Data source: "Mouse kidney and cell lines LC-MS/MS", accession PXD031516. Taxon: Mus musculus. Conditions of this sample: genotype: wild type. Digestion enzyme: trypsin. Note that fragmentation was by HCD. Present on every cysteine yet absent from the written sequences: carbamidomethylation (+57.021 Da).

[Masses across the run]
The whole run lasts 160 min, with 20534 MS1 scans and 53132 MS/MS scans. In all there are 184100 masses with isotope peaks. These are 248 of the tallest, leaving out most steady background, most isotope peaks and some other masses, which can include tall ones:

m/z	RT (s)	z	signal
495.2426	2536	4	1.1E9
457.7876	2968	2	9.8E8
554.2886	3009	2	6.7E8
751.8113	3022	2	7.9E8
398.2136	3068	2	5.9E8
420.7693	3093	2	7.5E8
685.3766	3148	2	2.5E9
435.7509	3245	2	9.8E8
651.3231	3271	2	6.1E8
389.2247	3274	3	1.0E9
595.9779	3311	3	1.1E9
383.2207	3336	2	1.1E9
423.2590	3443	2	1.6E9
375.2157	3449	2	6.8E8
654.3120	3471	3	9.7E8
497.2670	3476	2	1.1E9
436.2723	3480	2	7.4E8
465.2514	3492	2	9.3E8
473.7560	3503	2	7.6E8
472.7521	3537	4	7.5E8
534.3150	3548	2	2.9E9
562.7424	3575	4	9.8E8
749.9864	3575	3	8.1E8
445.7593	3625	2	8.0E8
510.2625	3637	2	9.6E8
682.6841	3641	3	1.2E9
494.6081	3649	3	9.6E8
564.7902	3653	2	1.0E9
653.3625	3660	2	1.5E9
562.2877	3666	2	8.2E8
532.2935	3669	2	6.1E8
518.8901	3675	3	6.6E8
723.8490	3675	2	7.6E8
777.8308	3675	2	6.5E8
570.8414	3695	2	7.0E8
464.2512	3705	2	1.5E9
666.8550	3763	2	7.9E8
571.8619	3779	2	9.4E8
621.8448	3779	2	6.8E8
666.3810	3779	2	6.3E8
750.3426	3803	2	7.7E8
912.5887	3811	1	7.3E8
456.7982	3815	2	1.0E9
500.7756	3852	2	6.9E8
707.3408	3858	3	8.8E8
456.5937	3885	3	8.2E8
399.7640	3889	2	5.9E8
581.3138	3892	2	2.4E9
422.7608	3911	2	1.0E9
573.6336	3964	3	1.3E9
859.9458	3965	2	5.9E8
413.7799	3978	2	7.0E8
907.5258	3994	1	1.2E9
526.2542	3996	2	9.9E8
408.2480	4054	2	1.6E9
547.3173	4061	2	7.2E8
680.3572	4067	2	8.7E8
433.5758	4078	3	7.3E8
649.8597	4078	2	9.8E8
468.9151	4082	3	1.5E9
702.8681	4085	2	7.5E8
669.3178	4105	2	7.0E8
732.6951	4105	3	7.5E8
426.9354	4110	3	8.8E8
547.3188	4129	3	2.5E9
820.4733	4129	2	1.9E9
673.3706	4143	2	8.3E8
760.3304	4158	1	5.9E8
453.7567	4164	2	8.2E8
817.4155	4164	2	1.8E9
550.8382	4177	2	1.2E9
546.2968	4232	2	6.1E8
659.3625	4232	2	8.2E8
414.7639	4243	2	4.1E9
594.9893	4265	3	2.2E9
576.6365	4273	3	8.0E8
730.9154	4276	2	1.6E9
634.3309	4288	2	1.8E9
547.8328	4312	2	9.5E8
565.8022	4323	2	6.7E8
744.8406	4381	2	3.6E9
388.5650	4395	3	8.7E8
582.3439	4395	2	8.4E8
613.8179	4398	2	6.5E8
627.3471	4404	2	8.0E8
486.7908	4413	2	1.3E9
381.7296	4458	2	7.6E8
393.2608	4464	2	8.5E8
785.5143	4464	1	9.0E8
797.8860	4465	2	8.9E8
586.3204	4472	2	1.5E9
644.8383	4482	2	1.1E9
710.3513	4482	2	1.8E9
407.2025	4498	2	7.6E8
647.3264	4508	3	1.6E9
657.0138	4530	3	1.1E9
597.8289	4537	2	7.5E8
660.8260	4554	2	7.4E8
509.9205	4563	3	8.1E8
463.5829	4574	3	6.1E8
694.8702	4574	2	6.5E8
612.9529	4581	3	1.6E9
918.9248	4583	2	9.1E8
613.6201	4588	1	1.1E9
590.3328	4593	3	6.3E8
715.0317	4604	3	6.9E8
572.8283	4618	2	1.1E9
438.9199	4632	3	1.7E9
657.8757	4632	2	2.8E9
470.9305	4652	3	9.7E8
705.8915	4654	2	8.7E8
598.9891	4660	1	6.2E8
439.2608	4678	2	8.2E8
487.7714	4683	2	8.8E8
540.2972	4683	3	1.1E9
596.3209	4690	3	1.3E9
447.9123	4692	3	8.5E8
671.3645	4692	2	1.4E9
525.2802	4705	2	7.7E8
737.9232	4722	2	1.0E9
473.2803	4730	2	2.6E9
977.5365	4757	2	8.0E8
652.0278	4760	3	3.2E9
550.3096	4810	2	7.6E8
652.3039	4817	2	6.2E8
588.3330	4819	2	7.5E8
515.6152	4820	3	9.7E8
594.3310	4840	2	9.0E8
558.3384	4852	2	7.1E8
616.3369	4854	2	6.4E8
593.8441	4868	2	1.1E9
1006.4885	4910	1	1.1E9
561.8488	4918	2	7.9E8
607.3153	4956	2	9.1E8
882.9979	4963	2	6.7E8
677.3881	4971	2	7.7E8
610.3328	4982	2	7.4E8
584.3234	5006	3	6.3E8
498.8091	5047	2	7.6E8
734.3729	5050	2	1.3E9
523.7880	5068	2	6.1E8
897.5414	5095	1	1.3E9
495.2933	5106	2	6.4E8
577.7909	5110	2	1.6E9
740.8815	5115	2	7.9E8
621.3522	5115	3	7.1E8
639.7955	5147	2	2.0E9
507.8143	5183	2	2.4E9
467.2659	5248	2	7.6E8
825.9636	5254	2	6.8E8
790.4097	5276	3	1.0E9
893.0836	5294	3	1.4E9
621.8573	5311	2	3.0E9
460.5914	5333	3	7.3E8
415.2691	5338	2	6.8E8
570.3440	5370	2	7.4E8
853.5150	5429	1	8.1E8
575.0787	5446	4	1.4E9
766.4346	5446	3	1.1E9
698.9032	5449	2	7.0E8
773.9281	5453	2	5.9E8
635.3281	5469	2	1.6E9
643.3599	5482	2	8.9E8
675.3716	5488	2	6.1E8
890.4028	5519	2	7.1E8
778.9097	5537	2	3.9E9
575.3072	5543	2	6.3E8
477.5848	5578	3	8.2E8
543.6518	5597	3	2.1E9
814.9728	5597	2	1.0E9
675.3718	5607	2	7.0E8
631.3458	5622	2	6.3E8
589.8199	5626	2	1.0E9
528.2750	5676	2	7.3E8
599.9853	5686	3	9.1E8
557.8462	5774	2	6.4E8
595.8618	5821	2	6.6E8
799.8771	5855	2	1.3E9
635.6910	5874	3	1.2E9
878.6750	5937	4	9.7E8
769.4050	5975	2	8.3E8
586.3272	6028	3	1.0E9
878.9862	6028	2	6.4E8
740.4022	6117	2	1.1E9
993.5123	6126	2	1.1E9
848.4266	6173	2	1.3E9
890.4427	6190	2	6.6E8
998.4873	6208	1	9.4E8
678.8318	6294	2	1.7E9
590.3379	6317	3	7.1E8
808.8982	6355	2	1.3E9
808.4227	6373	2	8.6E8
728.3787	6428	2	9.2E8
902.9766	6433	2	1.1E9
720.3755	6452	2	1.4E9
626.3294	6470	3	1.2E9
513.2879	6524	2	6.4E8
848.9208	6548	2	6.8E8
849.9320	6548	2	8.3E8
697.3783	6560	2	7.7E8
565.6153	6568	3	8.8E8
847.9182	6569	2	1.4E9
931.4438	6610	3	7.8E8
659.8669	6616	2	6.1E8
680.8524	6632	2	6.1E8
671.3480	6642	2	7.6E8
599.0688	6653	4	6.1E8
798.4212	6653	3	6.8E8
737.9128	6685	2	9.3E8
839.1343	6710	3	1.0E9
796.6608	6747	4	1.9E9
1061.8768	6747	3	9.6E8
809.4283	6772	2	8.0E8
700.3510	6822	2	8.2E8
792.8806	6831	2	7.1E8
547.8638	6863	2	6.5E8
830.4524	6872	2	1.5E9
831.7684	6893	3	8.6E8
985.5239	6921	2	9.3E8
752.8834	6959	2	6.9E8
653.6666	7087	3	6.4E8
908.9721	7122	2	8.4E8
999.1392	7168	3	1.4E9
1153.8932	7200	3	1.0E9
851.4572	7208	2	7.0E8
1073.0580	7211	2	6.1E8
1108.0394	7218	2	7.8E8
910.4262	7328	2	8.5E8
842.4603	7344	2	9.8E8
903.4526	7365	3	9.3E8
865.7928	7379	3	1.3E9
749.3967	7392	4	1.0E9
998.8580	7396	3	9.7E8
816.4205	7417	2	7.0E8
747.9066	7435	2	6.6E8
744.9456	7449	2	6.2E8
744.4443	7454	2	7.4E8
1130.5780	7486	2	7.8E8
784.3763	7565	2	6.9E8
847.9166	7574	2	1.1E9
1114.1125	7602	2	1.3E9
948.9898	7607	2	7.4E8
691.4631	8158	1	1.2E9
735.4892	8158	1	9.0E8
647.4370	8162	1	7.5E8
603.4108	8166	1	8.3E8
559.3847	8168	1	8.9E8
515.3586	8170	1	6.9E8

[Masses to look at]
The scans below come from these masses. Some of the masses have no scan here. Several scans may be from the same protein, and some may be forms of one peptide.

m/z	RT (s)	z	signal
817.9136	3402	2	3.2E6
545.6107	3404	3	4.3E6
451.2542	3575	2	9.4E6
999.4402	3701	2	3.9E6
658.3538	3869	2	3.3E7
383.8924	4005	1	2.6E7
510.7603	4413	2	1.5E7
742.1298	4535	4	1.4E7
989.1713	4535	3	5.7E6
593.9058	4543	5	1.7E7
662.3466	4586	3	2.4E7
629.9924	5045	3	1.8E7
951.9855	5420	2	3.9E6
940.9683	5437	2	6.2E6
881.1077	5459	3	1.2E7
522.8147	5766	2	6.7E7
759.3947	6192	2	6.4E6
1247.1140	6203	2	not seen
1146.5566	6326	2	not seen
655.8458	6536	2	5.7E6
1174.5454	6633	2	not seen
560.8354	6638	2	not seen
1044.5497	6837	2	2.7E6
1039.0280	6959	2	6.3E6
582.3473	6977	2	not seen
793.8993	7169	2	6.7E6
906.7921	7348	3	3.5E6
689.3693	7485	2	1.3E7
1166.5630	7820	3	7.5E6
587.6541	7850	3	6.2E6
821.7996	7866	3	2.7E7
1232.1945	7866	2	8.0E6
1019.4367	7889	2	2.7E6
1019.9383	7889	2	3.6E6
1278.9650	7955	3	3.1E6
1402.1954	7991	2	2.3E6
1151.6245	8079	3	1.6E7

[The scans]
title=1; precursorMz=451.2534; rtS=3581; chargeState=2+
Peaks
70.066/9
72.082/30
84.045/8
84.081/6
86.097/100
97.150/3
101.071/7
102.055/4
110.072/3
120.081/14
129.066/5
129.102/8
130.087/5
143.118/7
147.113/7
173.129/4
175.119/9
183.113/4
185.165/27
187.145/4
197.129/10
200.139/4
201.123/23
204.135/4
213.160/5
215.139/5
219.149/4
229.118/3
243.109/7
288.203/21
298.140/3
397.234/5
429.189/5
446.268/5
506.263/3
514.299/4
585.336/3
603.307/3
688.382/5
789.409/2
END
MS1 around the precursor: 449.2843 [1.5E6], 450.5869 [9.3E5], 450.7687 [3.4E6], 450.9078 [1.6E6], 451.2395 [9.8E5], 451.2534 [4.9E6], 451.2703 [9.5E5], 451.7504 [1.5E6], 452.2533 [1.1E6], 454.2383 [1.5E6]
Top hit: DIQVLEGK, 98%
Source protein: NudC domain-containing protein 1 (Nudcd1, Q6PIP5)
Identified fragments: 72.082 -> imm(V); 84.045 -> imm(E-18); 84.081 -> imm(K-17); 86.097 -> imm(L/I); 101.071 -> imm(Q); 102.055 -> imm(E); 129.102 -> y1-18; 130.087 -> y1-17; 147.113 -> y1; 185.165 -> int(VL-28); 201.123 -> a2; 204.135 -> y2; 213.160 -> int(VL); 229.118 -> b2; 446.268 -> y4

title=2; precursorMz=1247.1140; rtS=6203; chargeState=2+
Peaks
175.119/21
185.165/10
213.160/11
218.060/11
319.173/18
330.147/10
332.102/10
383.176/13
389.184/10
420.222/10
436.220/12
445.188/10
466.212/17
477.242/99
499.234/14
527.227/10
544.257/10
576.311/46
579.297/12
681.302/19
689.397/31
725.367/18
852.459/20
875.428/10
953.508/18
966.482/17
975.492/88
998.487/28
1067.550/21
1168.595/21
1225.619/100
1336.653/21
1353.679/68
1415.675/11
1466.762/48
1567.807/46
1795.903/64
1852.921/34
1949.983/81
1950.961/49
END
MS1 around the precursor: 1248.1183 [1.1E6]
Top hit: VLGCNPGPMTLQGTNTYLVGTGSR, 99%
Source protein: Endoribonuclease LACTB2 (Lactb2, Q99KR3)
Identified fragments: 175.119 -> y1; 185.165 -> a2; 213.160 -> b2; 218.060 -> int(GC); 319.173 -> y3; 330.147 -> int(PMT); 332.102 -> int(GCN); 383.176 -> int(PGPM); 420.222 -> y4; 445.188 -> int(LGCN); 477.242 -> y5; 527.227 -> b5-17; 544.257 -> b5; 576.311 -> y6; 681.302 -> b7-17; 689.397 -> y7; 725.367 -> y14-17^2; 852.459 -> y8; 953.508 -> y9; 966.482 -> y19-18^2; 975.492 -> y19^2; 1067.550 -> y10; 1168.595 -> y11; 1225.619 -> y12; 1336.653 -> y13-17; 1353.679 -> y13; 1466.762 -> y14; 1567.807 -> y15; 1795.903 -> y17; 1852.921 -> y18; 1949.983 -> y19

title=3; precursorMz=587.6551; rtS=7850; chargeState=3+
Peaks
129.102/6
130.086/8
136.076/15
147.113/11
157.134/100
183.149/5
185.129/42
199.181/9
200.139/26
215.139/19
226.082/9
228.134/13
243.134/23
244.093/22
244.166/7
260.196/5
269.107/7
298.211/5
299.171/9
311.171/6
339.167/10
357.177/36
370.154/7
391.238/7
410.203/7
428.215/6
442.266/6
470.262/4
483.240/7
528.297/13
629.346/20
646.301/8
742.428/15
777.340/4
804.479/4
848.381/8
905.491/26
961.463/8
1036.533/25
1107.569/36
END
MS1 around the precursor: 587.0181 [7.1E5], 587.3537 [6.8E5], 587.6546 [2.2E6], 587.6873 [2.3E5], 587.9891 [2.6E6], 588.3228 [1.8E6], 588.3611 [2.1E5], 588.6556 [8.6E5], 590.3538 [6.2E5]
Top hit: ALLENIAMYLTHMLK, 99%
Source protein: Cysteine--tRNA ligase, cytoplasmic (Cars1, Q9ER72)
Identified fragments: 129.102 -> y1-18; 130.086 -> y1-17; 136.076 -> imm(Y); 147.113 -> y1; 157.134 -> a2; 185.129 -> b2; 200.139 -> int(NI-28); 215.139 -> int(LT); 226.082 -> int(EN-18); 228.134 -> int(NI); 243.134 -> int(LE); 244.093 -> int(EN); 260.196 -> y2; 269.107 -> int(HM); 298.211 -> b3; 299.171 -> int(NIA); 339.167 -> int(LEN-18); 357.177 -> int(LEN); 370.154 -> int(THM); 391.238 -> y3; 428.215 -> int(ENIA); 470.262 -> int(LLEN); 483.240 -> int(LTHM); 528.297 -> y4; 629.346 -> y5; 742.428 -> y6; 905.491 -> y7; 1036.533 -> y8; 1107.569 -> y9

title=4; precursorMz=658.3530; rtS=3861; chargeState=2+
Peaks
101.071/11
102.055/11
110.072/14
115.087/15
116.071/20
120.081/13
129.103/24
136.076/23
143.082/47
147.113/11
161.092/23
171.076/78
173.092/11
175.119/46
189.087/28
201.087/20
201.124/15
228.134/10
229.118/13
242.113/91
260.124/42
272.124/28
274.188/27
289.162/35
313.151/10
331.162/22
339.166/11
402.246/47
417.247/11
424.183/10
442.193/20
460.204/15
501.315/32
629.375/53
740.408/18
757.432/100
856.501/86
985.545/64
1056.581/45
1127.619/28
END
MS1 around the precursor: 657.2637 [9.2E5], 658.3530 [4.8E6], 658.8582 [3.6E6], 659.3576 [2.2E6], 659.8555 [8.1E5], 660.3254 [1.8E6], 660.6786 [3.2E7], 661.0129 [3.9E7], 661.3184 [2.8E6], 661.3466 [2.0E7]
Top hit: STAAEVQQVLNR, 99%
Source protein: Epithelial splicing regulatory protein 1 (Esrp1, Q3US41) (or a close relative)
Identified fragments: 101.071 -> imm(Q); 102.055 -> imm(E); 115.087 -> int(AA-28); 143.082 -> int(AA); 161.092 -> a2; 171.076 -> b2-18; 173.092 -> int(TA); 175.119 -> y1; 189.087 -> b2; 201.087 -> int(AE); 201.124 -> int(EV-28); 228.134 -> int(VQ); 229.118 -> int(EV); 242.113 -> b3-18; 260.124 -> b3; 272.124 -> int(AAE); 289.162 -> y2; 313.151 -> b4-18; 331.162 -> b4; 402.246 -> y3; 442.193 -> b5-18; 460.204 -> b5; 501.315 -> y4; 629.375 -> y5; 740.408 -> y6-17; 757.432 -> y6; 856.501 -> y7; 985.545 -> y8; 1056.581 -> y9; 1127.619 -> y10

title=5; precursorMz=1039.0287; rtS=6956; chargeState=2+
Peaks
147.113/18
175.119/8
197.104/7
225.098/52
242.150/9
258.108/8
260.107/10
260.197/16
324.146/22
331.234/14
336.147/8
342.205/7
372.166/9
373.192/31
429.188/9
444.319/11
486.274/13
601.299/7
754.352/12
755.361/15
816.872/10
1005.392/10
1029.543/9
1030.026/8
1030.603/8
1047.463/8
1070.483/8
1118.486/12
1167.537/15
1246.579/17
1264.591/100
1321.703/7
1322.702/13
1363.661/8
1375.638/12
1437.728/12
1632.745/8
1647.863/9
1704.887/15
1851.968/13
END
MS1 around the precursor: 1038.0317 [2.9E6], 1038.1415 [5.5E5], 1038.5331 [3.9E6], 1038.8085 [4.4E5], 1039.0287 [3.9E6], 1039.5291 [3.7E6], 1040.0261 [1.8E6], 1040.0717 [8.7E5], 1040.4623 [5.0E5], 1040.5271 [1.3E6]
Top hit: IMQLLDVPPGEESGGYMIK, 90%
Source protein: Phenylalanine--tRNA ligase beta subunit (Farsb, Q9WUA2)
Identified fragments: 147.113 -> y1; 242.150 -> int(QL); 260.107 -> int(MQ); 260.197 -> y2; 342.205 -> int(LLD); 373.192 -> b3; 486.274 -> b4; 1030.026 -> precursor-18^2; 1070.483 -> y10; 1167.537 -> y11; 1246.579 -> y12-18; 1264.591 -> y12; 1363.661 -> y13

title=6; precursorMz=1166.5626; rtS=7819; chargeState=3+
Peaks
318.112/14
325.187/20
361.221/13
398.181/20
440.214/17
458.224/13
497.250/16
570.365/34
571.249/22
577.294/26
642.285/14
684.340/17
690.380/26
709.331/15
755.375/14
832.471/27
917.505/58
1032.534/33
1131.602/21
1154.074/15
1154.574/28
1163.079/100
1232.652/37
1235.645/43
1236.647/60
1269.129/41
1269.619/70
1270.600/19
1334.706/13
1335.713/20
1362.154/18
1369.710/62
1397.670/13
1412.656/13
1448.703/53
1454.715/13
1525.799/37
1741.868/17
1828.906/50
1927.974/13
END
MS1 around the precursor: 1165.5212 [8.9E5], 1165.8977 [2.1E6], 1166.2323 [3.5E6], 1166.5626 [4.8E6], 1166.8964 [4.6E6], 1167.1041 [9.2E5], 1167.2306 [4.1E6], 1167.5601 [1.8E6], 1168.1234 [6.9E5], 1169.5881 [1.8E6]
Top hit: GTLDAMLAGEPDPWNVSSEGVHTVDQVLSEVSR selected as M+2, 99%
Source protein: EEF1A lysine methyltransferase 4 (Eef1akmt4, P0DPE0)
Identified fragments: 318.112 -> int(DAM); 361.221 -> y3; 398.181 -> int(PWN); 440.214 -> b5-18; 458.224 -> b5; 497.250 -> int(PWNV); 577.294 -> y5; 684.340 -> b7-18; 690.380 -> y6; 709.331 -> int(PDPWNV); 755.375 -> b8-18; 917.505 -> y8; 1032.534 -> y9; 1131.602 -> y10; 1154.074 -> y21-18^2; 1154.574 -> y21-17^2; 1163.079 -> y21^2; 1232.652 -> y11; 1269.129 -> y23^2; 1362.154 -> y25^2; 1369.710 -> y12; 1397.670 -> y26^2; 1525.799 -> y14; 1741.868 -> y16; 1828.906 -> y17; 1927.974 -> y18

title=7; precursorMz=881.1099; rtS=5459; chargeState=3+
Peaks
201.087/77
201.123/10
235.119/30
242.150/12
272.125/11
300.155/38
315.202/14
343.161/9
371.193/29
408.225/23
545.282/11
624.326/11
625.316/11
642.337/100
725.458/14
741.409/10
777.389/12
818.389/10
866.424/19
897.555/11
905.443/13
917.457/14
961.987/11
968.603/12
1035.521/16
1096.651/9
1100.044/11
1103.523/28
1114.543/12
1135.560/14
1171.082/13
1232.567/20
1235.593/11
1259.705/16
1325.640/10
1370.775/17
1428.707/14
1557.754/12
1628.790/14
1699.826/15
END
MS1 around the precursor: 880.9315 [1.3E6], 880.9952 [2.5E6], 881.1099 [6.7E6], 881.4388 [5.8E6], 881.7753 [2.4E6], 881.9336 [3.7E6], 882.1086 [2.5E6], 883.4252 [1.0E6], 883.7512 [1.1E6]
Top hit: no reliable match
Some peaks fit a peptide that may have been co-isolated: AEVAAEFLNDRVPNCNVVPHFNK (3+, m/z 880.77): 201.087 -> b2; 300.155 -> b3; 371.193 -> b4; 408.225 -> y3; 545.282 -> y4; 642.337 -> y5; 741.409 -> y6; 1114.543 -> y9; 1325.640 -> y11

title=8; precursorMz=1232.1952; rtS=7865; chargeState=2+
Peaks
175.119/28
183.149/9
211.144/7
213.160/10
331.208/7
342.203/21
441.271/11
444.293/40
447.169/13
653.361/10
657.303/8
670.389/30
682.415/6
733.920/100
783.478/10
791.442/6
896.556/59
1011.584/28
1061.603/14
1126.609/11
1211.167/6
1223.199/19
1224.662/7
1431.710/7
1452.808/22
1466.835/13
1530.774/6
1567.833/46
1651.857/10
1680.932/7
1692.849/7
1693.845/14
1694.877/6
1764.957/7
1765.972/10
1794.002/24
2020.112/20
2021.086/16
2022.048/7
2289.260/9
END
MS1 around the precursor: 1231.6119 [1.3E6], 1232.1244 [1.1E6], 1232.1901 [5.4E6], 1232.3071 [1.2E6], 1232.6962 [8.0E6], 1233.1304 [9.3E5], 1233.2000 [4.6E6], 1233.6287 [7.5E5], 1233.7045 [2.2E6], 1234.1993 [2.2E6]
Top hit: VLEVLQLSDALRDDILPELGVR, 99%
Source protein: Cysteine--tRNA ligase, cytoplasmic (Cars1, Q9ER72)
Identified fragments: 175.119 -> y1; 183.149 -> int(LP-28); 211.144 -> int(LP); 213.160 -> b2; 331.208 -> y3; 342.203 -> b3; 441.271 -> b4; 444.293 -> y4; 653.361 -> y6-17; 670.389 -> y6; 682.415 -> b6; 733.920 -> y13^2; 783.478 -> y7; 896.556 -> y8; 1011.584 -> y9; 1061.603 -> y19^2; 1126.609 -> y10; 1223.199 -> precursor-18^2; 1452.808 -> b13; 1466.835 -> y13; 1567.833 -> b14; 1651.857 -> y15-17; 1680.932 -> b15; 1764.957 -> y16-17; 1765.972 -> y16-17 13C; 1794.002 -> b16; 2020.112 -> b18; 2289.260 -> b21

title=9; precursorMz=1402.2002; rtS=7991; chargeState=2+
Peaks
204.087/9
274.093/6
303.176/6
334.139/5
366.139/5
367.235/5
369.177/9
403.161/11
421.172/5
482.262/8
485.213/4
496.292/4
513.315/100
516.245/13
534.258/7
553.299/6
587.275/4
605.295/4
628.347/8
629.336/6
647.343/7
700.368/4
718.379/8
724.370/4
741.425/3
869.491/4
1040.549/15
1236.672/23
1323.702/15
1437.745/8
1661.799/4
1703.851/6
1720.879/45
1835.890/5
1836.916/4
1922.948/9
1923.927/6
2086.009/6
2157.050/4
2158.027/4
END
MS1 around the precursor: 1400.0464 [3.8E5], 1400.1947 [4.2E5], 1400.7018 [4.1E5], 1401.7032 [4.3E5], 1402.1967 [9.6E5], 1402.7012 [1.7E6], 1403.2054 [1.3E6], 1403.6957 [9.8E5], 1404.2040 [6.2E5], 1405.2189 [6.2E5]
Top hit: DAFSLLAYSDPWNSPVGNQLDPIQR, 90%
Source protein: Ran-binding protein 9 (Ranbp9, P69566)
Identified fragments: 303.176 -> y2; 334.139 -> b3; 403.161 -> b4-18; 421.172 -> b4; 485.213 -> int(PWNS); 496.292 -> y4-17; 513.315 -> y4; 516.245 -> b5-18; 534.258 -> b5; 628.347 -> y5; 629.336 -> b6-18; 647.343 -> b6; 700.368 -> b7-18; 718.379 -> b7; 741.425 -> y6; 869.491 -> y7; 1040.549 -> y9; 1236.672 -> y11; 1323.702 -> y12; 1437.745 -> y13; 1703.851 -> y15-17; 1720.879 -> y15; 1835.890 -> y16; 1922.948 -> y17; 2086.009 -> y18; 2157.050 -> y19; 2158.027 -> b20-18

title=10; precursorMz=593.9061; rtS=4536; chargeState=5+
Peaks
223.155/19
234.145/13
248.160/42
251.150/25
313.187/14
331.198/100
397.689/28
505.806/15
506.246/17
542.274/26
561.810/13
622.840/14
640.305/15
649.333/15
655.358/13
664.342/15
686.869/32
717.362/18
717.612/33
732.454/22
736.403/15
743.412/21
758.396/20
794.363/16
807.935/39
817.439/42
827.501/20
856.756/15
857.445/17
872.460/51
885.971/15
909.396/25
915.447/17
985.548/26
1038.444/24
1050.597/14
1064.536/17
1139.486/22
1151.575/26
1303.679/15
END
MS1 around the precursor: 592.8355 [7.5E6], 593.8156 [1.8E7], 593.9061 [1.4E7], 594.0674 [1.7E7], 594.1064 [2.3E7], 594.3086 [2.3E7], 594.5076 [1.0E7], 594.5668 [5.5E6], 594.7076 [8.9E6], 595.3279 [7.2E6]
Top hit: VGQLHEVLVRPDQLELTEDCKEETK, 90%
Source protein: Epithelial splicing regulatory protein 1 (Esrp1, Q3US41)
Identified fragments: 248.160 -> y2; 397.689 -> y6^2; 506.246 -> y4; 664.342 -> b6; 736.403 -> b13^2; 794.363 -> y6; 856.756 -> y21^3; 909.396 -> y7; 1038.444 -> y8; 1139.486 -> y9; 1151.575 -> y19^2

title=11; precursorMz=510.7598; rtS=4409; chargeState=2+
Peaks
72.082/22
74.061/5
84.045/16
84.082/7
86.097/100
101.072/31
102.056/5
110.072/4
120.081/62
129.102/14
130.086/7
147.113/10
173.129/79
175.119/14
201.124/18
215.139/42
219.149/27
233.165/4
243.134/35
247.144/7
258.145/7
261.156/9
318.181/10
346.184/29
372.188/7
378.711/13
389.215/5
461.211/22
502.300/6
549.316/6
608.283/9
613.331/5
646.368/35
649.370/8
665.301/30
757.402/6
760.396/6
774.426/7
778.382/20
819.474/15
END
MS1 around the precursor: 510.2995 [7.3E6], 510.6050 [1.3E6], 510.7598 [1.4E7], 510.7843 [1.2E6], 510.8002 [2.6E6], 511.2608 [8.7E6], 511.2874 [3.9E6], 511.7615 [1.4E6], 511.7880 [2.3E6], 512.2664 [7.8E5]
Top hit: LEIGFN[Deamidated]GNR, 98%
Source protein: Transmembrane 9 superfamily member 3 (Tm9sf3, Q9ET30)
Identified fragments: 84.045 -> imm(E-18); 86.097 -> imm(L/I); 102.056 -> imm(E); 120.081 -> imm(F); 175.119 -> y1; 215.139 -> a2; 243.134 -> b2; 318.181 -> int(IGF); 346.184 -> y3; 461.211 -> y4; 608.283 -> y5; 665.301 -> y6; 778.382 -> y7

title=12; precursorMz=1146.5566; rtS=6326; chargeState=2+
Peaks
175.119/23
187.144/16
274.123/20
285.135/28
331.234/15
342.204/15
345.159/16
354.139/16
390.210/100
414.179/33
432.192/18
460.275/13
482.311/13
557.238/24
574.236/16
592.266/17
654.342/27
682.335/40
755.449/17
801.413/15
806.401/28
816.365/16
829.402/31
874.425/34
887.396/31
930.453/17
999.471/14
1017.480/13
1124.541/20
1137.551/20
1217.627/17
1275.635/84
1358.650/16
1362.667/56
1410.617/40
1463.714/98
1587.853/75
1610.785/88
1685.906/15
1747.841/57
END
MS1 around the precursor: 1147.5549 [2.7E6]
Top hit: LCASIHFTSPSWVTLSDGTGR, 99%
Source protein: NudC domain-containing protein 1 (Nudcd1, Q6PIP5)
Identified fragments: 175.119 -> y1; 274.123 -> b2; 285.135 -> int(HF); 345.159 -> b3; 390.210 -> y4; 414.179 -> b4-18; 432.192 -> b4; 592.266 -> y6; 654.342 -> a6; 682.335 -> b6; 801.413 -> a7; 806.401 -> y8; 829.402 -> b7; 874.425 -> y16^2; 930.453 -> b8; 999.471 -> b9-18; 1017.480 -> b9; 1137.551 -> precursor-18^2; 1275.635 -> y12; 1362.667 -> y13; 1463.714 -> y14; 1610.785 -> y15; 1747.841 -> y16

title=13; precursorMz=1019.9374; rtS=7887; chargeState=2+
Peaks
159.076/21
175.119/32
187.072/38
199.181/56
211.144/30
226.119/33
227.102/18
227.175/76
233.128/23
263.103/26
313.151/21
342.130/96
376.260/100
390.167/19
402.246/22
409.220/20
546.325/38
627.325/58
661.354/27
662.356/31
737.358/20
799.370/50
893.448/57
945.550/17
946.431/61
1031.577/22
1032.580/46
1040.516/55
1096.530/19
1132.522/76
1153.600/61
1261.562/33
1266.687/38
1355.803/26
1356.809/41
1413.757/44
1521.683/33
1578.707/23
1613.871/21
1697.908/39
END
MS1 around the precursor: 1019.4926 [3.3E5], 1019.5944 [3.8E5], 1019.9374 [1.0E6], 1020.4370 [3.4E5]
Top hit: DAADSGPYEWFGDFASFR selected as M+1, 99%
Source protein: EEF1A lysine methyltransferase 4 (Eef1akmt4, P0DPE0) (or a close relative)
Identified fragments: 159.076 -> a2; 175.119 -> y1; 187.072 -> b2; 390.167 -> int(PYE); 409.220 -> y3; 627.325 -> y5; 799.370 -> y7; 1132.522 -> y9; 1261.562 -> y10; 1521.683 -> y12; 1578.707 -> y13

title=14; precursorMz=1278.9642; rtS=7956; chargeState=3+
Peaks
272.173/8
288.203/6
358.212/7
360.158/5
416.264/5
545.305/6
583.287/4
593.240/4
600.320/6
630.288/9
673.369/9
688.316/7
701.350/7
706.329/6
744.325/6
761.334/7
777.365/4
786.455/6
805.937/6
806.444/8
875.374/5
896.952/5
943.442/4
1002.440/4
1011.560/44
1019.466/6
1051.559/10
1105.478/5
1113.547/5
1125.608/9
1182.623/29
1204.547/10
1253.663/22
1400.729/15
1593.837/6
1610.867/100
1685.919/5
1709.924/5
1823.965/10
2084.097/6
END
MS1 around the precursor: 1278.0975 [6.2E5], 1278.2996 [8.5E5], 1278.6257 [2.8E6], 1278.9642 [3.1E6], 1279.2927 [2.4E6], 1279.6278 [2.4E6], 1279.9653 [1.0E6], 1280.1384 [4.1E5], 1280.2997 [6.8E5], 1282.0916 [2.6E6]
Top hit: TMMQTLAQNPDFAAQMMVNVPLFAGNPQLQEQLR selected as M+2, 98%
Source protein: Ubiquilin-4 (Ubqln4, Q99NB8)
Identified fragments: 288.203 -> y2; 358.212 -> int(PLF); 360.158 -> int(PDF); 416.264 -> y3; 545.305 -> y4; 593.240 -> b5; 630.288 -> int(PDFAAQ); 673.369 -> y5; 688.316 -> b6-18; 706.329 -> b6; 777.365 -> b7; 786.455 -> y6; 805.937 -> y14^2; 806.444 -> y14^2 13C; 1002.440 -> b9-17; 1011.560 -> y8; 1019.466 -> b9; 1125.608 -> y9; 1182.623 -> y10; 1253.663 -> y11; 1400.729 -> y12; 1593.837 -> y14-17; 1610.867 -> y14; 1709.924 -> y15; 1823.965 -> y16

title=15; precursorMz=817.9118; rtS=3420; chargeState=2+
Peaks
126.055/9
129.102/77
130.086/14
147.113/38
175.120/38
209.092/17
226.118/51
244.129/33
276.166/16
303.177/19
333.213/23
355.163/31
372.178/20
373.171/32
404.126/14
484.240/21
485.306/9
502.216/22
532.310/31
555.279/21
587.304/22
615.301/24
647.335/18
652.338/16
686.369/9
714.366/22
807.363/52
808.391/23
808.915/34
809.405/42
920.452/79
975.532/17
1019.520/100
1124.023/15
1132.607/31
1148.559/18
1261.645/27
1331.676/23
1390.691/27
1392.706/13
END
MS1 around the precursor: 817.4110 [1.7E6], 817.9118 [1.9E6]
Top hit: DKEEIVICDQASVK selected as M+1, 99%
Source protein: Ubiquilin-4 (Ubqln4, Q99NB8)
Identified fragments: 129.102 -> y1-18; 130.086 -> y1-17; 147.113 -> y1; 226.118 -> b2-18; 244.129 -> b2; 333.213 -> y3; 355.163 -> b3-18; 372.178 -> int(EEI); 373.171 -> b3; 404.126 -> int(CDQ); 502.216 -> b4; 532.310 -> y5; 587.304 -> a5; 615.301 -> b5; 647.335 -> y6; 686.369 -> a6; 714.366 -> b6; 807.363 -> y7; 920.452 -> y8; 1019.520 -> y9; 1132.607 -> y10; 1261.645 -> y11; 1390.691 -> y12

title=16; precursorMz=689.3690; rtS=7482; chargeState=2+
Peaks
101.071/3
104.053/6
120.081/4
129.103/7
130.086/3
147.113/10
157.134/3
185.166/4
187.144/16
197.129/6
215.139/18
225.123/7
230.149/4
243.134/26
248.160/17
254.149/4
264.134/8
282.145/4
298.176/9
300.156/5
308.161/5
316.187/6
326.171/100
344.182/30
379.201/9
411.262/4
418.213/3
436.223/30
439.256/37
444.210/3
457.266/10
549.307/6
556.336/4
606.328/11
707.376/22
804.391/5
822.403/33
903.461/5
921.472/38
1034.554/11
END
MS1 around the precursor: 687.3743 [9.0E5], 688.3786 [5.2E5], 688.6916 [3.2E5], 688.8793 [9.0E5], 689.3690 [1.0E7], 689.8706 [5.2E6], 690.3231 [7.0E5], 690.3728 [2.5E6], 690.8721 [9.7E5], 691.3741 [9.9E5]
Top hit: [Formyl]-TLTIVDTGIGMTK, 45%; alternatively [Formyl]-TLTLVDTGIGMTK, 45%
Source protein: Heat shock protein HSP 90-beta (Hsp90ab1, P11499) (or a close relative)
Identified fragments (top candidate): 104.053 -> imm(M); 129.103 -> y1-18; 130.086 -> y1-17; 147.113 -> y1; 215.139 -> a2; 225.123 -> b2-18; 230.149 -> y2-18; 243.134 -> b2; 248.160 -> y2; 316.187 -> a3; 326.171 -> b3-18; 344.182 -> b3; 379.201 -> y3; 418.213 -> y4-18; 436.223 -> y4; 439.256 -> b4-18; 457.266 -> b4; 549.307 -> y5; 556.336 -> b5; 606.328 -> y6; 707.376 -> y7; 804.391 -> y8-18; 822.403 -> y8; 903.461 -> y9-18; 921.472 -> y9; 1034.554 -> y10

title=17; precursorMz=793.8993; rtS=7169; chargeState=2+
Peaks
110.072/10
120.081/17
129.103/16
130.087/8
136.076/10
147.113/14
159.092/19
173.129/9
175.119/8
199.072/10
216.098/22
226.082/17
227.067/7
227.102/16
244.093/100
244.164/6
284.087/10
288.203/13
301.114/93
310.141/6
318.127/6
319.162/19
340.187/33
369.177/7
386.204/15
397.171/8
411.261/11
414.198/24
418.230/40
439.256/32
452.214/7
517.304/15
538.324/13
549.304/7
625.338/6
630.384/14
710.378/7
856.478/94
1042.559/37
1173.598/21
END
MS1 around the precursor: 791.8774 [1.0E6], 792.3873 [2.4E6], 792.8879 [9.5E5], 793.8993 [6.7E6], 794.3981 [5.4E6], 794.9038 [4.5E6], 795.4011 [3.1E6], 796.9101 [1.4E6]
Top hit: NEGLMWPELVVGDK, 99%
Source protein: NudC domain-containing protein 1 (Nudcd1, Q6PIP5)
Identified fragments: 129.103 -> y1-18; 130.087 -> y1-17; 147.113 -> y1; 159.092 -> imm(W); 216.098 -> a2; 226.082 -> b2-18; 227.067 -> b2-17; 227.102 -> int(PE); 244.093 -> b2; 284.087 -> b3-17; 301.114 -> b3; 318.127 -> int(MW); 319.162 -> y3; 340.187 -> int(PEL); 386.204 -> a4; 397.171 -> b4-17; 414.198 -> b4; 418.230 -> y4; 439.256 -> int(PELV); 538.324 -> int(PELVV); 630.384 -> y6; 856.478 -> y8; 1042.559 -> y9; 1173.598 -> y10

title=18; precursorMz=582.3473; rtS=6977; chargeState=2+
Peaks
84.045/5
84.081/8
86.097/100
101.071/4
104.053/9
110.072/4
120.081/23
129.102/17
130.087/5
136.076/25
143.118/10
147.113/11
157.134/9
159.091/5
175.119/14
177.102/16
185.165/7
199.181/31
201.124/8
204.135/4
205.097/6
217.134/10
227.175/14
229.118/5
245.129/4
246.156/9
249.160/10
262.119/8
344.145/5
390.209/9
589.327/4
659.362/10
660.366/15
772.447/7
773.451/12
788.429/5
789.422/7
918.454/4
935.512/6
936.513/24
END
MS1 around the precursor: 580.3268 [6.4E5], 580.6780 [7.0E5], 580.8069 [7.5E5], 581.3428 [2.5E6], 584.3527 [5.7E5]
Top hit: KLFTWDILK, 60%
Source protein: Solute carrier family 35 member F2 (Slc35f2, Q7TML3), if the peptide is right
Identified fragments: 84.081 -> imm(K-17); 86.097 -> imm(L/I); 120.081 -> imm(F); 129.102 -> y1-18; 130.087 -> y1-17; 147.113 -> y1; 159.091 -> imm(W); 659.362 -> b5-17

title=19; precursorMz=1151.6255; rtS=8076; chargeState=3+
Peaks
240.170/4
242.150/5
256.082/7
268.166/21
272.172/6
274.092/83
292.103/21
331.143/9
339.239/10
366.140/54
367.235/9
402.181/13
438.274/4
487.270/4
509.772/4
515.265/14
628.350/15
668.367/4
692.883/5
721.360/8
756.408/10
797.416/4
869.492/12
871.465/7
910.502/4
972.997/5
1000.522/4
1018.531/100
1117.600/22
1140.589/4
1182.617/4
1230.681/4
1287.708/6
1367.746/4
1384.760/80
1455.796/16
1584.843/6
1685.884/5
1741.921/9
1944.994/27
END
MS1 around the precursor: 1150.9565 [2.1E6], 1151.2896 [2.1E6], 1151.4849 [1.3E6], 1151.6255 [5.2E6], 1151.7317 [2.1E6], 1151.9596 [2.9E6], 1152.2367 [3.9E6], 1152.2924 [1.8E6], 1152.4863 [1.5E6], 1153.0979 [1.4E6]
Top hit: AMQALLQIQQGLQTLQTEAPGLVPSLGSFGTPR selected as M+2, 98%
Source protein: Ubiquilin-4 (Ubqln4, Q99NB8)
Identified fragments: 242.150 -> int(LQ); 268.166 -> int(PGL); 272.172 -> y2; 331.143 -> b3; 367.235 -> int(PGLV); 402.181 -> b4; 487.270 -> a5; 509.772 -> y10^2; 515.265 -> b5; 628.350 -> b6; 692.883 -> y14^2; 721.360 -> y7; 756.408 -> b7; 869.492 -> b8; 1000.522 -> y10-18; 1018.531 -> y10; 1117.600 -> y11; 1230.681 -> y12; 1287.708 -> y13; 1384.760 -> y14; 1455.796 -> y15; 1584.843 -> y16; 1685.884 -> y17

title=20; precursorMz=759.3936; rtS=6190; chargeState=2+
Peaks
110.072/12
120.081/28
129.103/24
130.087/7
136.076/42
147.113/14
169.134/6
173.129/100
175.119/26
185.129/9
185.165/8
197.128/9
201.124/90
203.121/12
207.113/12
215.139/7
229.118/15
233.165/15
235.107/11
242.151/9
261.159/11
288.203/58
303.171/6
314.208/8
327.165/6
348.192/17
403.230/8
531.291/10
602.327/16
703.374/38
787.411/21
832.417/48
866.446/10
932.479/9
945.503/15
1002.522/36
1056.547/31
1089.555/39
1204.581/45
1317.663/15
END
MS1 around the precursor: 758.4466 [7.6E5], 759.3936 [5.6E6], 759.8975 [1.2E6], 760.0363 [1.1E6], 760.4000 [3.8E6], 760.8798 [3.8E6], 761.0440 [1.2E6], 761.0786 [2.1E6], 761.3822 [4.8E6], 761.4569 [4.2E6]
Top hit: SLLDSGLETAQDLR, 99%
Source protein: Kinesin-like protein KIF14 (Kif14, L0N7N1)
Identified fragments: 173.129 -> a2; 175.119 -> y1; 201.124 -> b2; 229.118 -> int(LD); 288.203 -> y2; 314.208 -> b3; 403.230 -> y3; 531.291 -> y4; 602.327 -> y5; 703.374 -> y6; 832.417 -> y7; 945.503 -> y8; 1002.522 -> y9; 1089.555 -> y10; 1204.581 -> y11; 1317.663 -> y12

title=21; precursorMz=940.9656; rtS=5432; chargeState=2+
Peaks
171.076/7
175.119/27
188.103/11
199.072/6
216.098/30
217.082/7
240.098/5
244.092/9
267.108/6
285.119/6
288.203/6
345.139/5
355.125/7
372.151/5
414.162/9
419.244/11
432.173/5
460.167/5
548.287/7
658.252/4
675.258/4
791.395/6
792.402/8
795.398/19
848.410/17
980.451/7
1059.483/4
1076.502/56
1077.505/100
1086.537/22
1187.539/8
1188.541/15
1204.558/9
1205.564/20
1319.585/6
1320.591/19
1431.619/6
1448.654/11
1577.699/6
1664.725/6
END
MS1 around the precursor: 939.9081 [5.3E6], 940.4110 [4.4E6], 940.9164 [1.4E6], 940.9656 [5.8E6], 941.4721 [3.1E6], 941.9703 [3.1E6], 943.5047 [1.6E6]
Top hit: [Gln->pyro-Glu]-QGELLRDPAQCAAIAER, 60%
Source protein: NudC domain-containing protein 1 (Nudcd1, Q6PIP5), if the peptide is right
Identified fragments: 175.119 -> y1; 795.398 -> b7; 1086.537 -> y10

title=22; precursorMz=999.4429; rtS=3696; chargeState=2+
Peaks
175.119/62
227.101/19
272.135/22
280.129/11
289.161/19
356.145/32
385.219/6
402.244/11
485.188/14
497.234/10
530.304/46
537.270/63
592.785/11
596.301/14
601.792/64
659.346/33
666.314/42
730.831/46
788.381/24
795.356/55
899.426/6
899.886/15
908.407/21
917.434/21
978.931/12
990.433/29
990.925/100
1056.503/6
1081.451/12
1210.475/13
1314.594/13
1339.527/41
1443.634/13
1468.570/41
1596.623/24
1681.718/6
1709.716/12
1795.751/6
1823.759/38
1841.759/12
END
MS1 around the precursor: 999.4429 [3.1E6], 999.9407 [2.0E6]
Top hit: [Gln->pyro-Glu]-QAPEEEEEREEEQLNR, 99%
Source protein: pre-rRNA 2'-O-ribose RNA methyltransferase FTSJ3 (Ftsj3, Q9DBE9)
Identified fragments: 175.119 -> y1; 227.101 -> int(PE); 272.135 -> y2-17; 280.129 -> b3; 289.161 -> y2; 356.145 -> int(PEE); 385.219 -> y3-17; 402.244 -> y3; 485.188 -> int(PEEE); 530.304 -> y4; 537.270 -> y8^2; 592.785 -> y9-18^2; 601.792 -> y9^2; 659.346 -> y5; 666.314 -> y10^2; 730.831 -> y11^2; 788.381 -> y6; 795.356 -> y12^2; 899.426 -> y7-18; 899.886 -> y14-17^2; 908.407 -> y14^2; 917.434 -> y7; 990.433 -> precursor-18^2; 990.925 -> precursor-17^2; 1056.503 -> y8-17; 1081.451 -> b9; 1210.475 -> b10; 1314.594 -> y10-17; 1339.527 -> b11; 1443.634 -> y11-17; 1468.570 -> b12; 1596.623 -> b13; 1681.718 -> a14; 1709.716 -> b14; 1795.751 -> a15; 1823.759 -> b15

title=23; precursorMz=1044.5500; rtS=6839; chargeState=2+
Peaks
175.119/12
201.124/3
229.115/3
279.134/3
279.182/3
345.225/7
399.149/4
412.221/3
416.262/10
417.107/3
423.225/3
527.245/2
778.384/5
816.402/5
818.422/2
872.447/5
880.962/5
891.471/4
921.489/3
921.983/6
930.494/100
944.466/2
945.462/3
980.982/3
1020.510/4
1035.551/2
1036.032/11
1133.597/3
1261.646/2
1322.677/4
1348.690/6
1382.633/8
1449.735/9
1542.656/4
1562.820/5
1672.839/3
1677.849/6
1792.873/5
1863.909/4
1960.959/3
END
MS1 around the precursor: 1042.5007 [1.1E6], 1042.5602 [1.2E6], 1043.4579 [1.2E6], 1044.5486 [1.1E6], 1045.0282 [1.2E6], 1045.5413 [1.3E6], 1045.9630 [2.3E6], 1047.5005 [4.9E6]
Top hit: IDVPANRYDLLCLEGLAR, 90%
Source protein: Phenylalanine--tRNA ligase beta subunit (Farsb, Q9WUA2)
Identified fragments: 175.119 -> y1; 201.124 -> a2; 416.262 -> y4; 818.422 -> y7; 872.447 -> y15-17^2; 880.962 -> y15^2; 921.489 -> y16-18^2; 921.983 -> b16^2; 930.494 -> y16^2; 1035.551 -> precursor-18^2; 1036.032 -> precursor-17^2; 1322.677 -> y11; 1672.839 -> b14
Further peaks fit a co-eluting peptide: KPANDITSQLEINFGDLGR (2+, m/z 1044.54): 345.225 -> y3; 778.384 -> y7; 891.471 -> y8; 1020.510 -> y9; 1133.597 -> y10; 1348.690 -> y12; 1449.735 -> y13; 1562.820 -> y14; 1677.849 -> y15

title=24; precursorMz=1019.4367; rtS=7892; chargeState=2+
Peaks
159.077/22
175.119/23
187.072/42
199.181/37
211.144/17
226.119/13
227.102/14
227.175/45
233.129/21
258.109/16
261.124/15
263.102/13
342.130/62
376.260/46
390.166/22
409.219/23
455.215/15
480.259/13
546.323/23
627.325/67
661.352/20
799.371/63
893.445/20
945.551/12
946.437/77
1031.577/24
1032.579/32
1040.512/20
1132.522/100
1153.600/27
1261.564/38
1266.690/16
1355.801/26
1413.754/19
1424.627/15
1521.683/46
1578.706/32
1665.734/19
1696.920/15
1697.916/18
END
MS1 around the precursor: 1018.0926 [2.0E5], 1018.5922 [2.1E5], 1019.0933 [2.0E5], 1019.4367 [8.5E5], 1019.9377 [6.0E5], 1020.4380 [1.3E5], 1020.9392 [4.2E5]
Top hit: DAADSGPYEWFGDFASFR, 99%
Source protein: EEF1A lysine methyltransferase 4 (Eef1akmt4, P0DPE0) (or a close relative)
Identified fragments: 159.077 -> a2; 175.119 -> y1; 187.072 -> b2; 233.129 -> int(PY-28); 258.109 -> b3; 261.124 -> int(PY); 263.102 -> int(DF); 390.166 -> int(PYE); 409.219 -> y3; 480.259 -> y4; 627.325 -> y5; 799.371 -> y7; 946.437 -> y8; 1132.522 -> y9; 1261.564 -> y10; 1424.627 -> y11; 1521.683 -> y12; 1578.706 -> y13; 1665.734 -> y14

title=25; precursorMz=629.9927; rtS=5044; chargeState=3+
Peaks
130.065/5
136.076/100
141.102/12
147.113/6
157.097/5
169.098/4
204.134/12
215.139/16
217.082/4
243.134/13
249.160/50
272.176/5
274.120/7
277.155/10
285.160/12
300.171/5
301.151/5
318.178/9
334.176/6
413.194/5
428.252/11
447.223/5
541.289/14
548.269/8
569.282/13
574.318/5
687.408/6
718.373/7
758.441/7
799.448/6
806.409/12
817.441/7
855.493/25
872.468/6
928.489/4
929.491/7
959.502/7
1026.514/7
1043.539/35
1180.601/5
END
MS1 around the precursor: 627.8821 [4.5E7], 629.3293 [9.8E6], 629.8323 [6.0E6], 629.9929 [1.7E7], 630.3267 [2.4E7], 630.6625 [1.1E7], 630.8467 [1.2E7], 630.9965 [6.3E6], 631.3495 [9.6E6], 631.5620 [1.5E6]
Top hit: LYGVQFHPEVGLTENGK, 99%
Source protein: GMP synthase [glutamine-hydrolyzing] (Gmps, Q3THK7)
Identified fragments: 136.076 -> imm(Y); 147.113 -> y1; 157.097 -> int(GV); 204.134 -> y2; 215.139 -> int(LT); 249.160 -> a2; 277.155 -> b2; 301.151 -> y3-17; 318.178 -> y3; 334.176 -> b3; 413.194 -> int(QFH); 447.223 -> y4; 548.269 -> y5; 718.373 -> y7; 806.409 -> y15^2; 817.441 -> y8; 1026.514 -> y10-17; 1043.539 -> y10; 1180.601 -> y11
Further peaks fit a co-eluting peptide: ELYPALEGQLK (2+, m/z 630.85): 243.134 -> b2; 574.318 -> y5; 687.408 -> y6; 758.441 -> y7; 855.493 -> y8

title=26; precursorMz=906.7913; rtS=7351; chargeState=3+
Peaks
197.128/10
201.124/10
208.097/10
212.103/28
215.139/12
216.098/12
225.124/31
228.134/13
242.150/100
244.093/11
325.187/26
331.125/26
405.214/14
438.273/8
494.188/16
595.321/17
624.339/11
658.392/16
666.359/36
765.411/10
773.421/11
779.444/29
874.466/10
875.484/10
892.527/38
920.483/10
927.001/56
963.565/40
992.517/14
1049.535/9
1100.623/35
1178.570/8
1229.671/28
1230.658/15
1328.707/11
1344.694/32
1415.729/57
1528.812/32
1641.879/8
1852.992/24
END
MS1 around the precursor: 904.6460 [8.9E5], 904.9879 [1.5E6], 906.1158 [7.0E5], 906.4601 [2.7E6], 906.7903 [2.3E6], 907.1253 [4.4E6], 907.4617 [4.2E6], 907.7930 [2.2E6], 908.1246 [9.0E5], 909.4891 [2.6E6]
Top hit: LQYSQDMPNLLADEHALIASYVAR, 99%
Source protein: Dystrobrevin beta (Dtnb, O70585)
Identified fragments: 212.103 -> int(PN); 216.098 -> int(SQ); 225.124 -> b2-17; 228.134 -> int(NL); 242.150 -> b2; 244.093 -> int(QD); 325.187 -> int(PNL); 331.125 -> int(SQD); 405.214 -> b3; 438.273 -> int(PNLL); 494.188 -> int(YSQD); 595.321 -> y5; 624.339 -> int(PNLLAD); 666.359 -> y6; 779.444 -> y7; 892.527 -> y8; 927.001 -> y17^2; 963.565 -> y9; 992.517 -> y18^2; 1100.623 -> y10; 1178.570 -> b21-18^2; 1229.671 -> y11; 1344.694 -> y12; 1415.729 -> y13; 1528.812 -> y14; 1852.992 -> y17

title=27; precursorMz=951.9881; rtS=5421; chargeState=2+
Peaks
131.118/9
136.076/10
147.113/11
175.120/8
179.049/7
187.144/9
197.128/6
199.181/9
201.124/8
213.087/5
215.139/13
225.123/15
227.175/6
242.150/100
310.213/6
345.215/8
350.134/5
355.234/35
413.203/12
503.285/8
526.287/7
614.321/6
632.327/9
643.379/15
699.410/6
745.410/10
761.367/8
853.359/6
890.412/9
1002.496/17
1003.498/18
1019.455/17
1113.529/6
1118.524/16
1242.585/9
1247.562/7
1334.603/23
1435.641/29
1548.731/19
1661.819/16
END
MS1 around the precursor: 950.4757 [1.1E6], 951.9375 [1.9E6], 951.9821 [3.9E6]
Top hit: IQILTSEVEEEEQEVK, 90%
Source protein: Centromere protein Q (Cenpq, Q9CPQ5)
Identified fragments: 147.113 -> y1; 187.144 -> int(LT-28); 197.128 -> int(LT-18); 199.181 -> int(IL-28); 215.139 -> int(LT); 225.123 -> b2-17; 227.175 -> int(IL); 242.150 -> b2; 355.234 -> b3; 503.285 -> y4; 614.321 -> y5-18; 632.327 -> y5; 761.367 -> y6; 890.412 -> y7; 1019.455 -> y8; 1118.524 -> y9; 1247.562 -> y10; 1334.603 -> y11; 1435.641 -> y12; 1548.731 -> y13; 1661.819 -> y14

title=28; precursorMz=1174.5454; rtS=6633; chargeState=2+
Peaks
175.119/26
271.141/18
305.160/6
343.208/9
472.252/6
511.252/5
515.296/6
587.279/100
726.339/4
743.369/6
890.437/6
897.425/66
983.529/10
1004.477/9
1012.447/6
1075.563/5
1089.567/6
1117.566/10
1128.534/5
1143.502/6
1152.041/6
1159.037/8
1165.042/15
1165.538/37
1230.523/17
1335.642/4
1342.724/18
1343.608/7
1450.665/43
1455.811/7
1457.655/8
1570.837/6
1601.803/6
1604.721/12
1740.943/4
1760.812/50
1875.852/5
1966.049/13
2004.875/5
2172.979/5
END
Top hit: SVREDGVFNISMDNTCSLFR selected as M+1, 99%
Source protein: GMP synthase [glutamine-hydrolyzing] (Gmps, Q3THK7)
Identified fragments: 175.119 -> y1; 305.160 -> y2-17; 343.208 -> b3; 472.252 -> b4; 587.279 -> b5; 726.339 -> b7-17; 743.369 -> b7; 890.437 -> b8; 897.425 -> y7; 1004.477 -> b9; 1012.447 -> y8; 1089.567 -> a10; 1117.566 -> b10; 1143.502 -> y9; 1165.042 -> precursor-18^2; 1165.538 -> precursor-17^2; 1230.523 -> y10; 1335.642 -> b12; 1343.608 -> y11; 1450.665 -> b13; 1457.655 -> y12; 1604.721 -> y13; 1760.812 -> y15; 1875.852 -> y16; 2004.875 -> y17; 2172.979 -> b19

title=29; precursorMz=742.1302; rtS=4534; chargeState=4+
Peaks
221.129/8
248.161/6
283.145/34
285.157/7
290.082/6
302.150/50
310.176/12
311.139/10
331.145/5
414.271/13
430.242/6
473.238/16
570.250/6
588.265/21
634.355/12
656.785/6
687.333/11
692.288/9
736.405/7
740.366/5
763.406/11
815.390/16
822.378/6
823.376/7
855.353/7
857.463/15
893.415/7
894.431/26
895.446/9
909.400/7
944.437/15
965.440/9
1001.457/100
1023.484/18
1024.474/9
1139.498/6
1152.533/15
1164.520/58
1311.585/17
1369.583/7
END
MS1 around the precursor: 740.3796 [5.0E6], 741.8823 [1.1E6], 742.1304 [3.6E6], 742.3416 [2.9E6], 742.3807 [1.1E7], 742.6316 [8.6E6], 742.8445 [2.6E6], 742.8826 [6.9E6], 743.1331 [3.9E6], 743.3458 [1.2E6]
Same neutral mass as scan 10, at another charge and at about the same time. The peaks in common include scan 10's b13^2, y2, y7 and y9.
Top hit: VGQLHEVLVRPDQLELTEDCKEETK, 90%
Source protein: Epithelial splicing regulatory protein 1 (Esrp1, Q3US41)
Identified fragments: 248.161 -> y2; 285.157 -> b3; 430.242 -> b8-17^2; 570.250 -> y9^2; 736.405 -> b13^2; 763.406 -> b7; 857.463 -> b15^2; 909.400 -> y7; 1139.498 -> y9
Further peaks fit a co-eluting peptide: ATFYGEQVDYYK (2+, m/z 742.34): 310.176 -> y2; 473.238 -> y3; 588.265 -> y4; 687.333 -> y5; 944.437 -> y7; 1001.457 -> y8; 1164.520 -> y9; 1311.585 -> y10

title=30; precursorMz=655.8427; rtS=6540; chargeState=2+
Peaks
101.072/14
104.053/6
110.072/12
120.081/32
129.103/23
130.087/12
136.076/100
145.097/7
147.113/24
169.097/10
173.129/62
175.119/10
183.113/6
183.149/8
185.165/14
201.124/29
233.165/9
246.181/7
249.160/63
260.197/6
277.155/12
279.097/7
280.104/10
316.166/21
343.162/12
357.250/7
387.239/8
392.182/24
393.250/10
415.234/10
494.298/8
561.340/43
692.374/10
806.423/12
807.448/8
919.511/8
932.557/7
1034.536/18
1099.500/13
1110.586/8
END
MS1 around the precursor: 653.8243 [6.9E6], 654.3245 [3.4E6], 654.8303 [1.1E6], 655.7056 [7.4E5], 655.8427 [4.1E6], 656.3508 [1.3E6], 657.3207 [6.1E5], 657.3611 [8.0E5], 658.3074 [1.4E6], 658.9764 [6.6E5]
Top hit: LYDLNMPAFVK, 99%
Source protein: SH2/SH3 adapter protein Nck1 (Nck1, Q99M51)
Identified fragments: 104.053 -> imm(M); 120.081 -> imm(F); 129.103 -> y1-18; 130.087 -> y1-17; 136.076 -> imm(Y); 147.113 -> y1; 169.097 -> int(PA); 246.181 -> y2; 249.160 -> a2; 277.155 -> b2; 279.097 -> int(YD); 316.166 -> int(PAF); 343.162 -> int(DLN); 392.182 -> b3; 393.250 -> y3; 415.234 -> int(PAFV); 561.340 -> y5; 806.423 -> y7; 919.511 -> y8; 1034.536 -> y9

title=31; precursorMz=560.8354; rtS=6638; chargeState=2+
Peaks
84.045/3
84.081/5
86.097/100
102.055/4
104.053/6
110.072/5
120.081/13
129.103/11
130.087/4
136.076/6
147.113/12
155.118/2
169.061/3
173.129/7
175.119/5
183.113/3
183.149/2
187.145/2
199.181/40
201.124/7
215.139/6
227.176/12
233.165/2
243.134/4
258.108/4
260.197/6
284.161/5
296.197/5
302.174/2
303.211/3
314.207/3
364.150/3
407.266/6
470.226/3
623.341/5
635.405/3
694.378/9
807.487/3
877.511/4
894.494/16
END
Top hit: LLSLASEFLK, 99%
Source protein: Kinesin-like protein KIF14 (Kif14, L0N7N1)
Identified fragments: 84.045 -> imm(E-18); 84.081 -> imm(K-17); 86.097 -> imm(L/I); 102.055 -> imm(E); 120.081 -> imm(F); 129.103 -> y1-18; 130.087 -> y1-17; 147.113 -> y1; 173.129 -> int(LS-28); 183.113 -> int(LS-18); 199.181 -> a2; 201.124 -> int(LS); 227.176 -> b2; 260.197 -> y2; 296.197 -> b3-18; 314.207 -> b3; 364.150 -> int(SEF); 407.266 -> y3; 623.341 -> y5; 694.378 -> y6; 894.494 -> y8

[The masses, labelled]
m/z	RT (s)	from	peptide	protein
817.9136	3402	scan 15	DKEEIVICDQASVK selected as M+1	Ubqln4
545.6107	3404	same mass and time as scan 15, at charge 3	DKEEIVICDQASVK selected as M+1	Ubqln4
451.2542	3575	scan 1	DIQVLEGK	Nudcd1
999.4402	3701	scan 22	[Gln->pyro-Glu]-QAPEEEEEREEEQLNR	Ftsj3
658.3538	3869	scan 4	STAAEVQQVLNR	Esrp1 (or a close relative)
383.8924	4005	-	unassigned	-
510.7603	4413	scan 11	LEIGFN[Deamidated]GNR	Tm9sf3
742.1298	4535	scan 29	VGQLHEVLVRPDQLELTEDCKEETK	Esrp1
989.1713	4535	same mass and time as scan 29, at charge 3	VGQLHEVLVRPDQLELTEDCKEETK	Esrp1
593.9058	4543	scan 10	VGQLHEVLVRPDQLELTEDCKEETK	Esrp1
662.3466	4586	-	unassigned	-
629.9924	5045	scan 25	LYGVQFHPEVGLTENGK	Gmps
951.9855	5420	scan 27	IQILTSEVEEEEQEVK	Cenpq
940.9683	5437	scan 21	[Gln->pyro-Glu]-QGELLRDPAQCAAIAER (uncertain)	Nudcd1, if the peptide is right
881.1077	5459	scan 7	unassigned	-
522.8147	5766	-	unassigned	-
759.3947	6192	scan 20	SLLDSGLETAQDLR	Kif14
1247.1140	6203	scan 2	VLGCNPGPMTLQGTNTYLVGTGSR	Lactb2
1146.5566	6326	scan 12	LCASIHFTSPSWVTLSDGTGR	Nudcd1
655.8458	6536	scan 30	LYDLNMPAFVK	Nck1
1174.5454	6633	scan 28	SVREDGVFNISMDNTCSLFR selected as M+1	Gmps
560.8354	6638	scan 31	LLSLASEFLK	Kif14
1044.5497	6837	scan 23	IDVPANRYDLLCLEGLAR	Farsb
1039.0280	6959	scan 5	IMQLLDVPPGEESGGYMIK	Farsb
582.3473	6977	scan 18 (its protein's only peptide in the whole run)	KLFTWDILK (uncertain)	Slc35f2, if the peptide is right (rests on one peptide)
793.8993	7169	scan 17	NEGLMWPELVVGDK	Nudcd1
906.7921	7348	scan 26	LQYSQDMPNLLADEHALIASYVAR	Dtnb
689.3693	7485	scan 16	[Formyl]-TLTIVDTGIGMTK (I or L uncertain)	Hsp90ab1 (or a close relative)
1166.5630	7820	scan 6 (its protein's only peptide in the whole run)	GTLDAMLAGEPDPWNVSSEGVHTVDQVLSEVSR selected as M+2	Eef1akmt4 (rests on one peptide)
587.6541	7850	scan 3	ALLENIAMYLTHMLK	Cars1
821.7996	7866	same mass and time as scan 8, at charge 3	VLEVLQLSDALRDDILPELGVR	Cars1
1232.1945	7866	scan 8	VLEVLQLSDALRDDILPELGVR	Cars1
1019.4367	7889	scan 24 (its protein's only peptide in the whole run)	DAADSGPYEWFGDFASFR	Eef1akmt4 (or a close relative) (rests on one peptide)
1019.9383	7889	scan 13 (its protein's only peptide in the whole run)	DAADSGPYEWFGDFASFR selected as M+1	Eef1akmt4 (or a close relative) (rests on one peptide)
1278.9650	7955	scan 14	TMMQTLAQNPDFAAQMMVNVPLFAGNPQLQEQLR selected as M+2	Ubqln4
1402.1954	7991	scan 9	DAFSLLAYSDPWNSPVGNQLDPIQR	Ranbp9
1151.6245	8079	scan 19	AMQALLQIQQGLQTLQTEAPGLVPSLGSFGTPR selected as M+2	Ubqln4

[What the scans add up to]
- Scans 1, 12 and 17: 3 peptides of NudC domain-containing protein 1 (Nudcd1, Q6PIP5). These scans cover residues 114-134, 316-323 and 351-364 of its 582 residues. Scan 21 may belong here too.
- Scans 3 and 8: 2 peptides of Cysteine--tRNA ligase, cytoplasmic (Cars1, Q9ER72). These scans cover residues 625-639 and 690-711 of its 831 residues.
- Scans 4, 10 and 29: 2 peptides of Epithelial splicing regulatory protein 1 (Esrp1, Q3US41). These scans cover residues 45-69 and 403-414 of its 680 residues. 1 of the peptides could also come from a close relative.
- Scans 5 and 23: 2 peptides of Phenylalanine--tRNA ligase beta subunit (Farsb, Q9WUA2). These scans cover residues 65-82 and 518-536 of its 589 residues.
- Scans 6, 13 and 24: 2 peptides of EEF1A lysine methyltransferase 4 (Eef1akmt4, P0DPE0). These scans cover residues 32-49 and 131-163 of its 255 residues. 1 of the peptides could also come from a close relative.
- Scans 14, 15 and 19: 3 peptides of Ubiquilin-4 (Ubqln4, Q99NB8). These scans cover residues 22-35, 403-436 and 460-492 of its 596 residues.
- Scans 20 and 31: 2 peptides of Kinesin-like protein KIF14 (Kif14, L0N7N1). These scans cover residues 1458-1471 and 1525-1534 of its 1674 residues.
- Scans 25 and 28: 2 peptides of GMP synthase [glutamine-hydrolyzing] (Gmps, Q3THK7). These scans cover residues 122-141 and 184-200 of its 693 residues.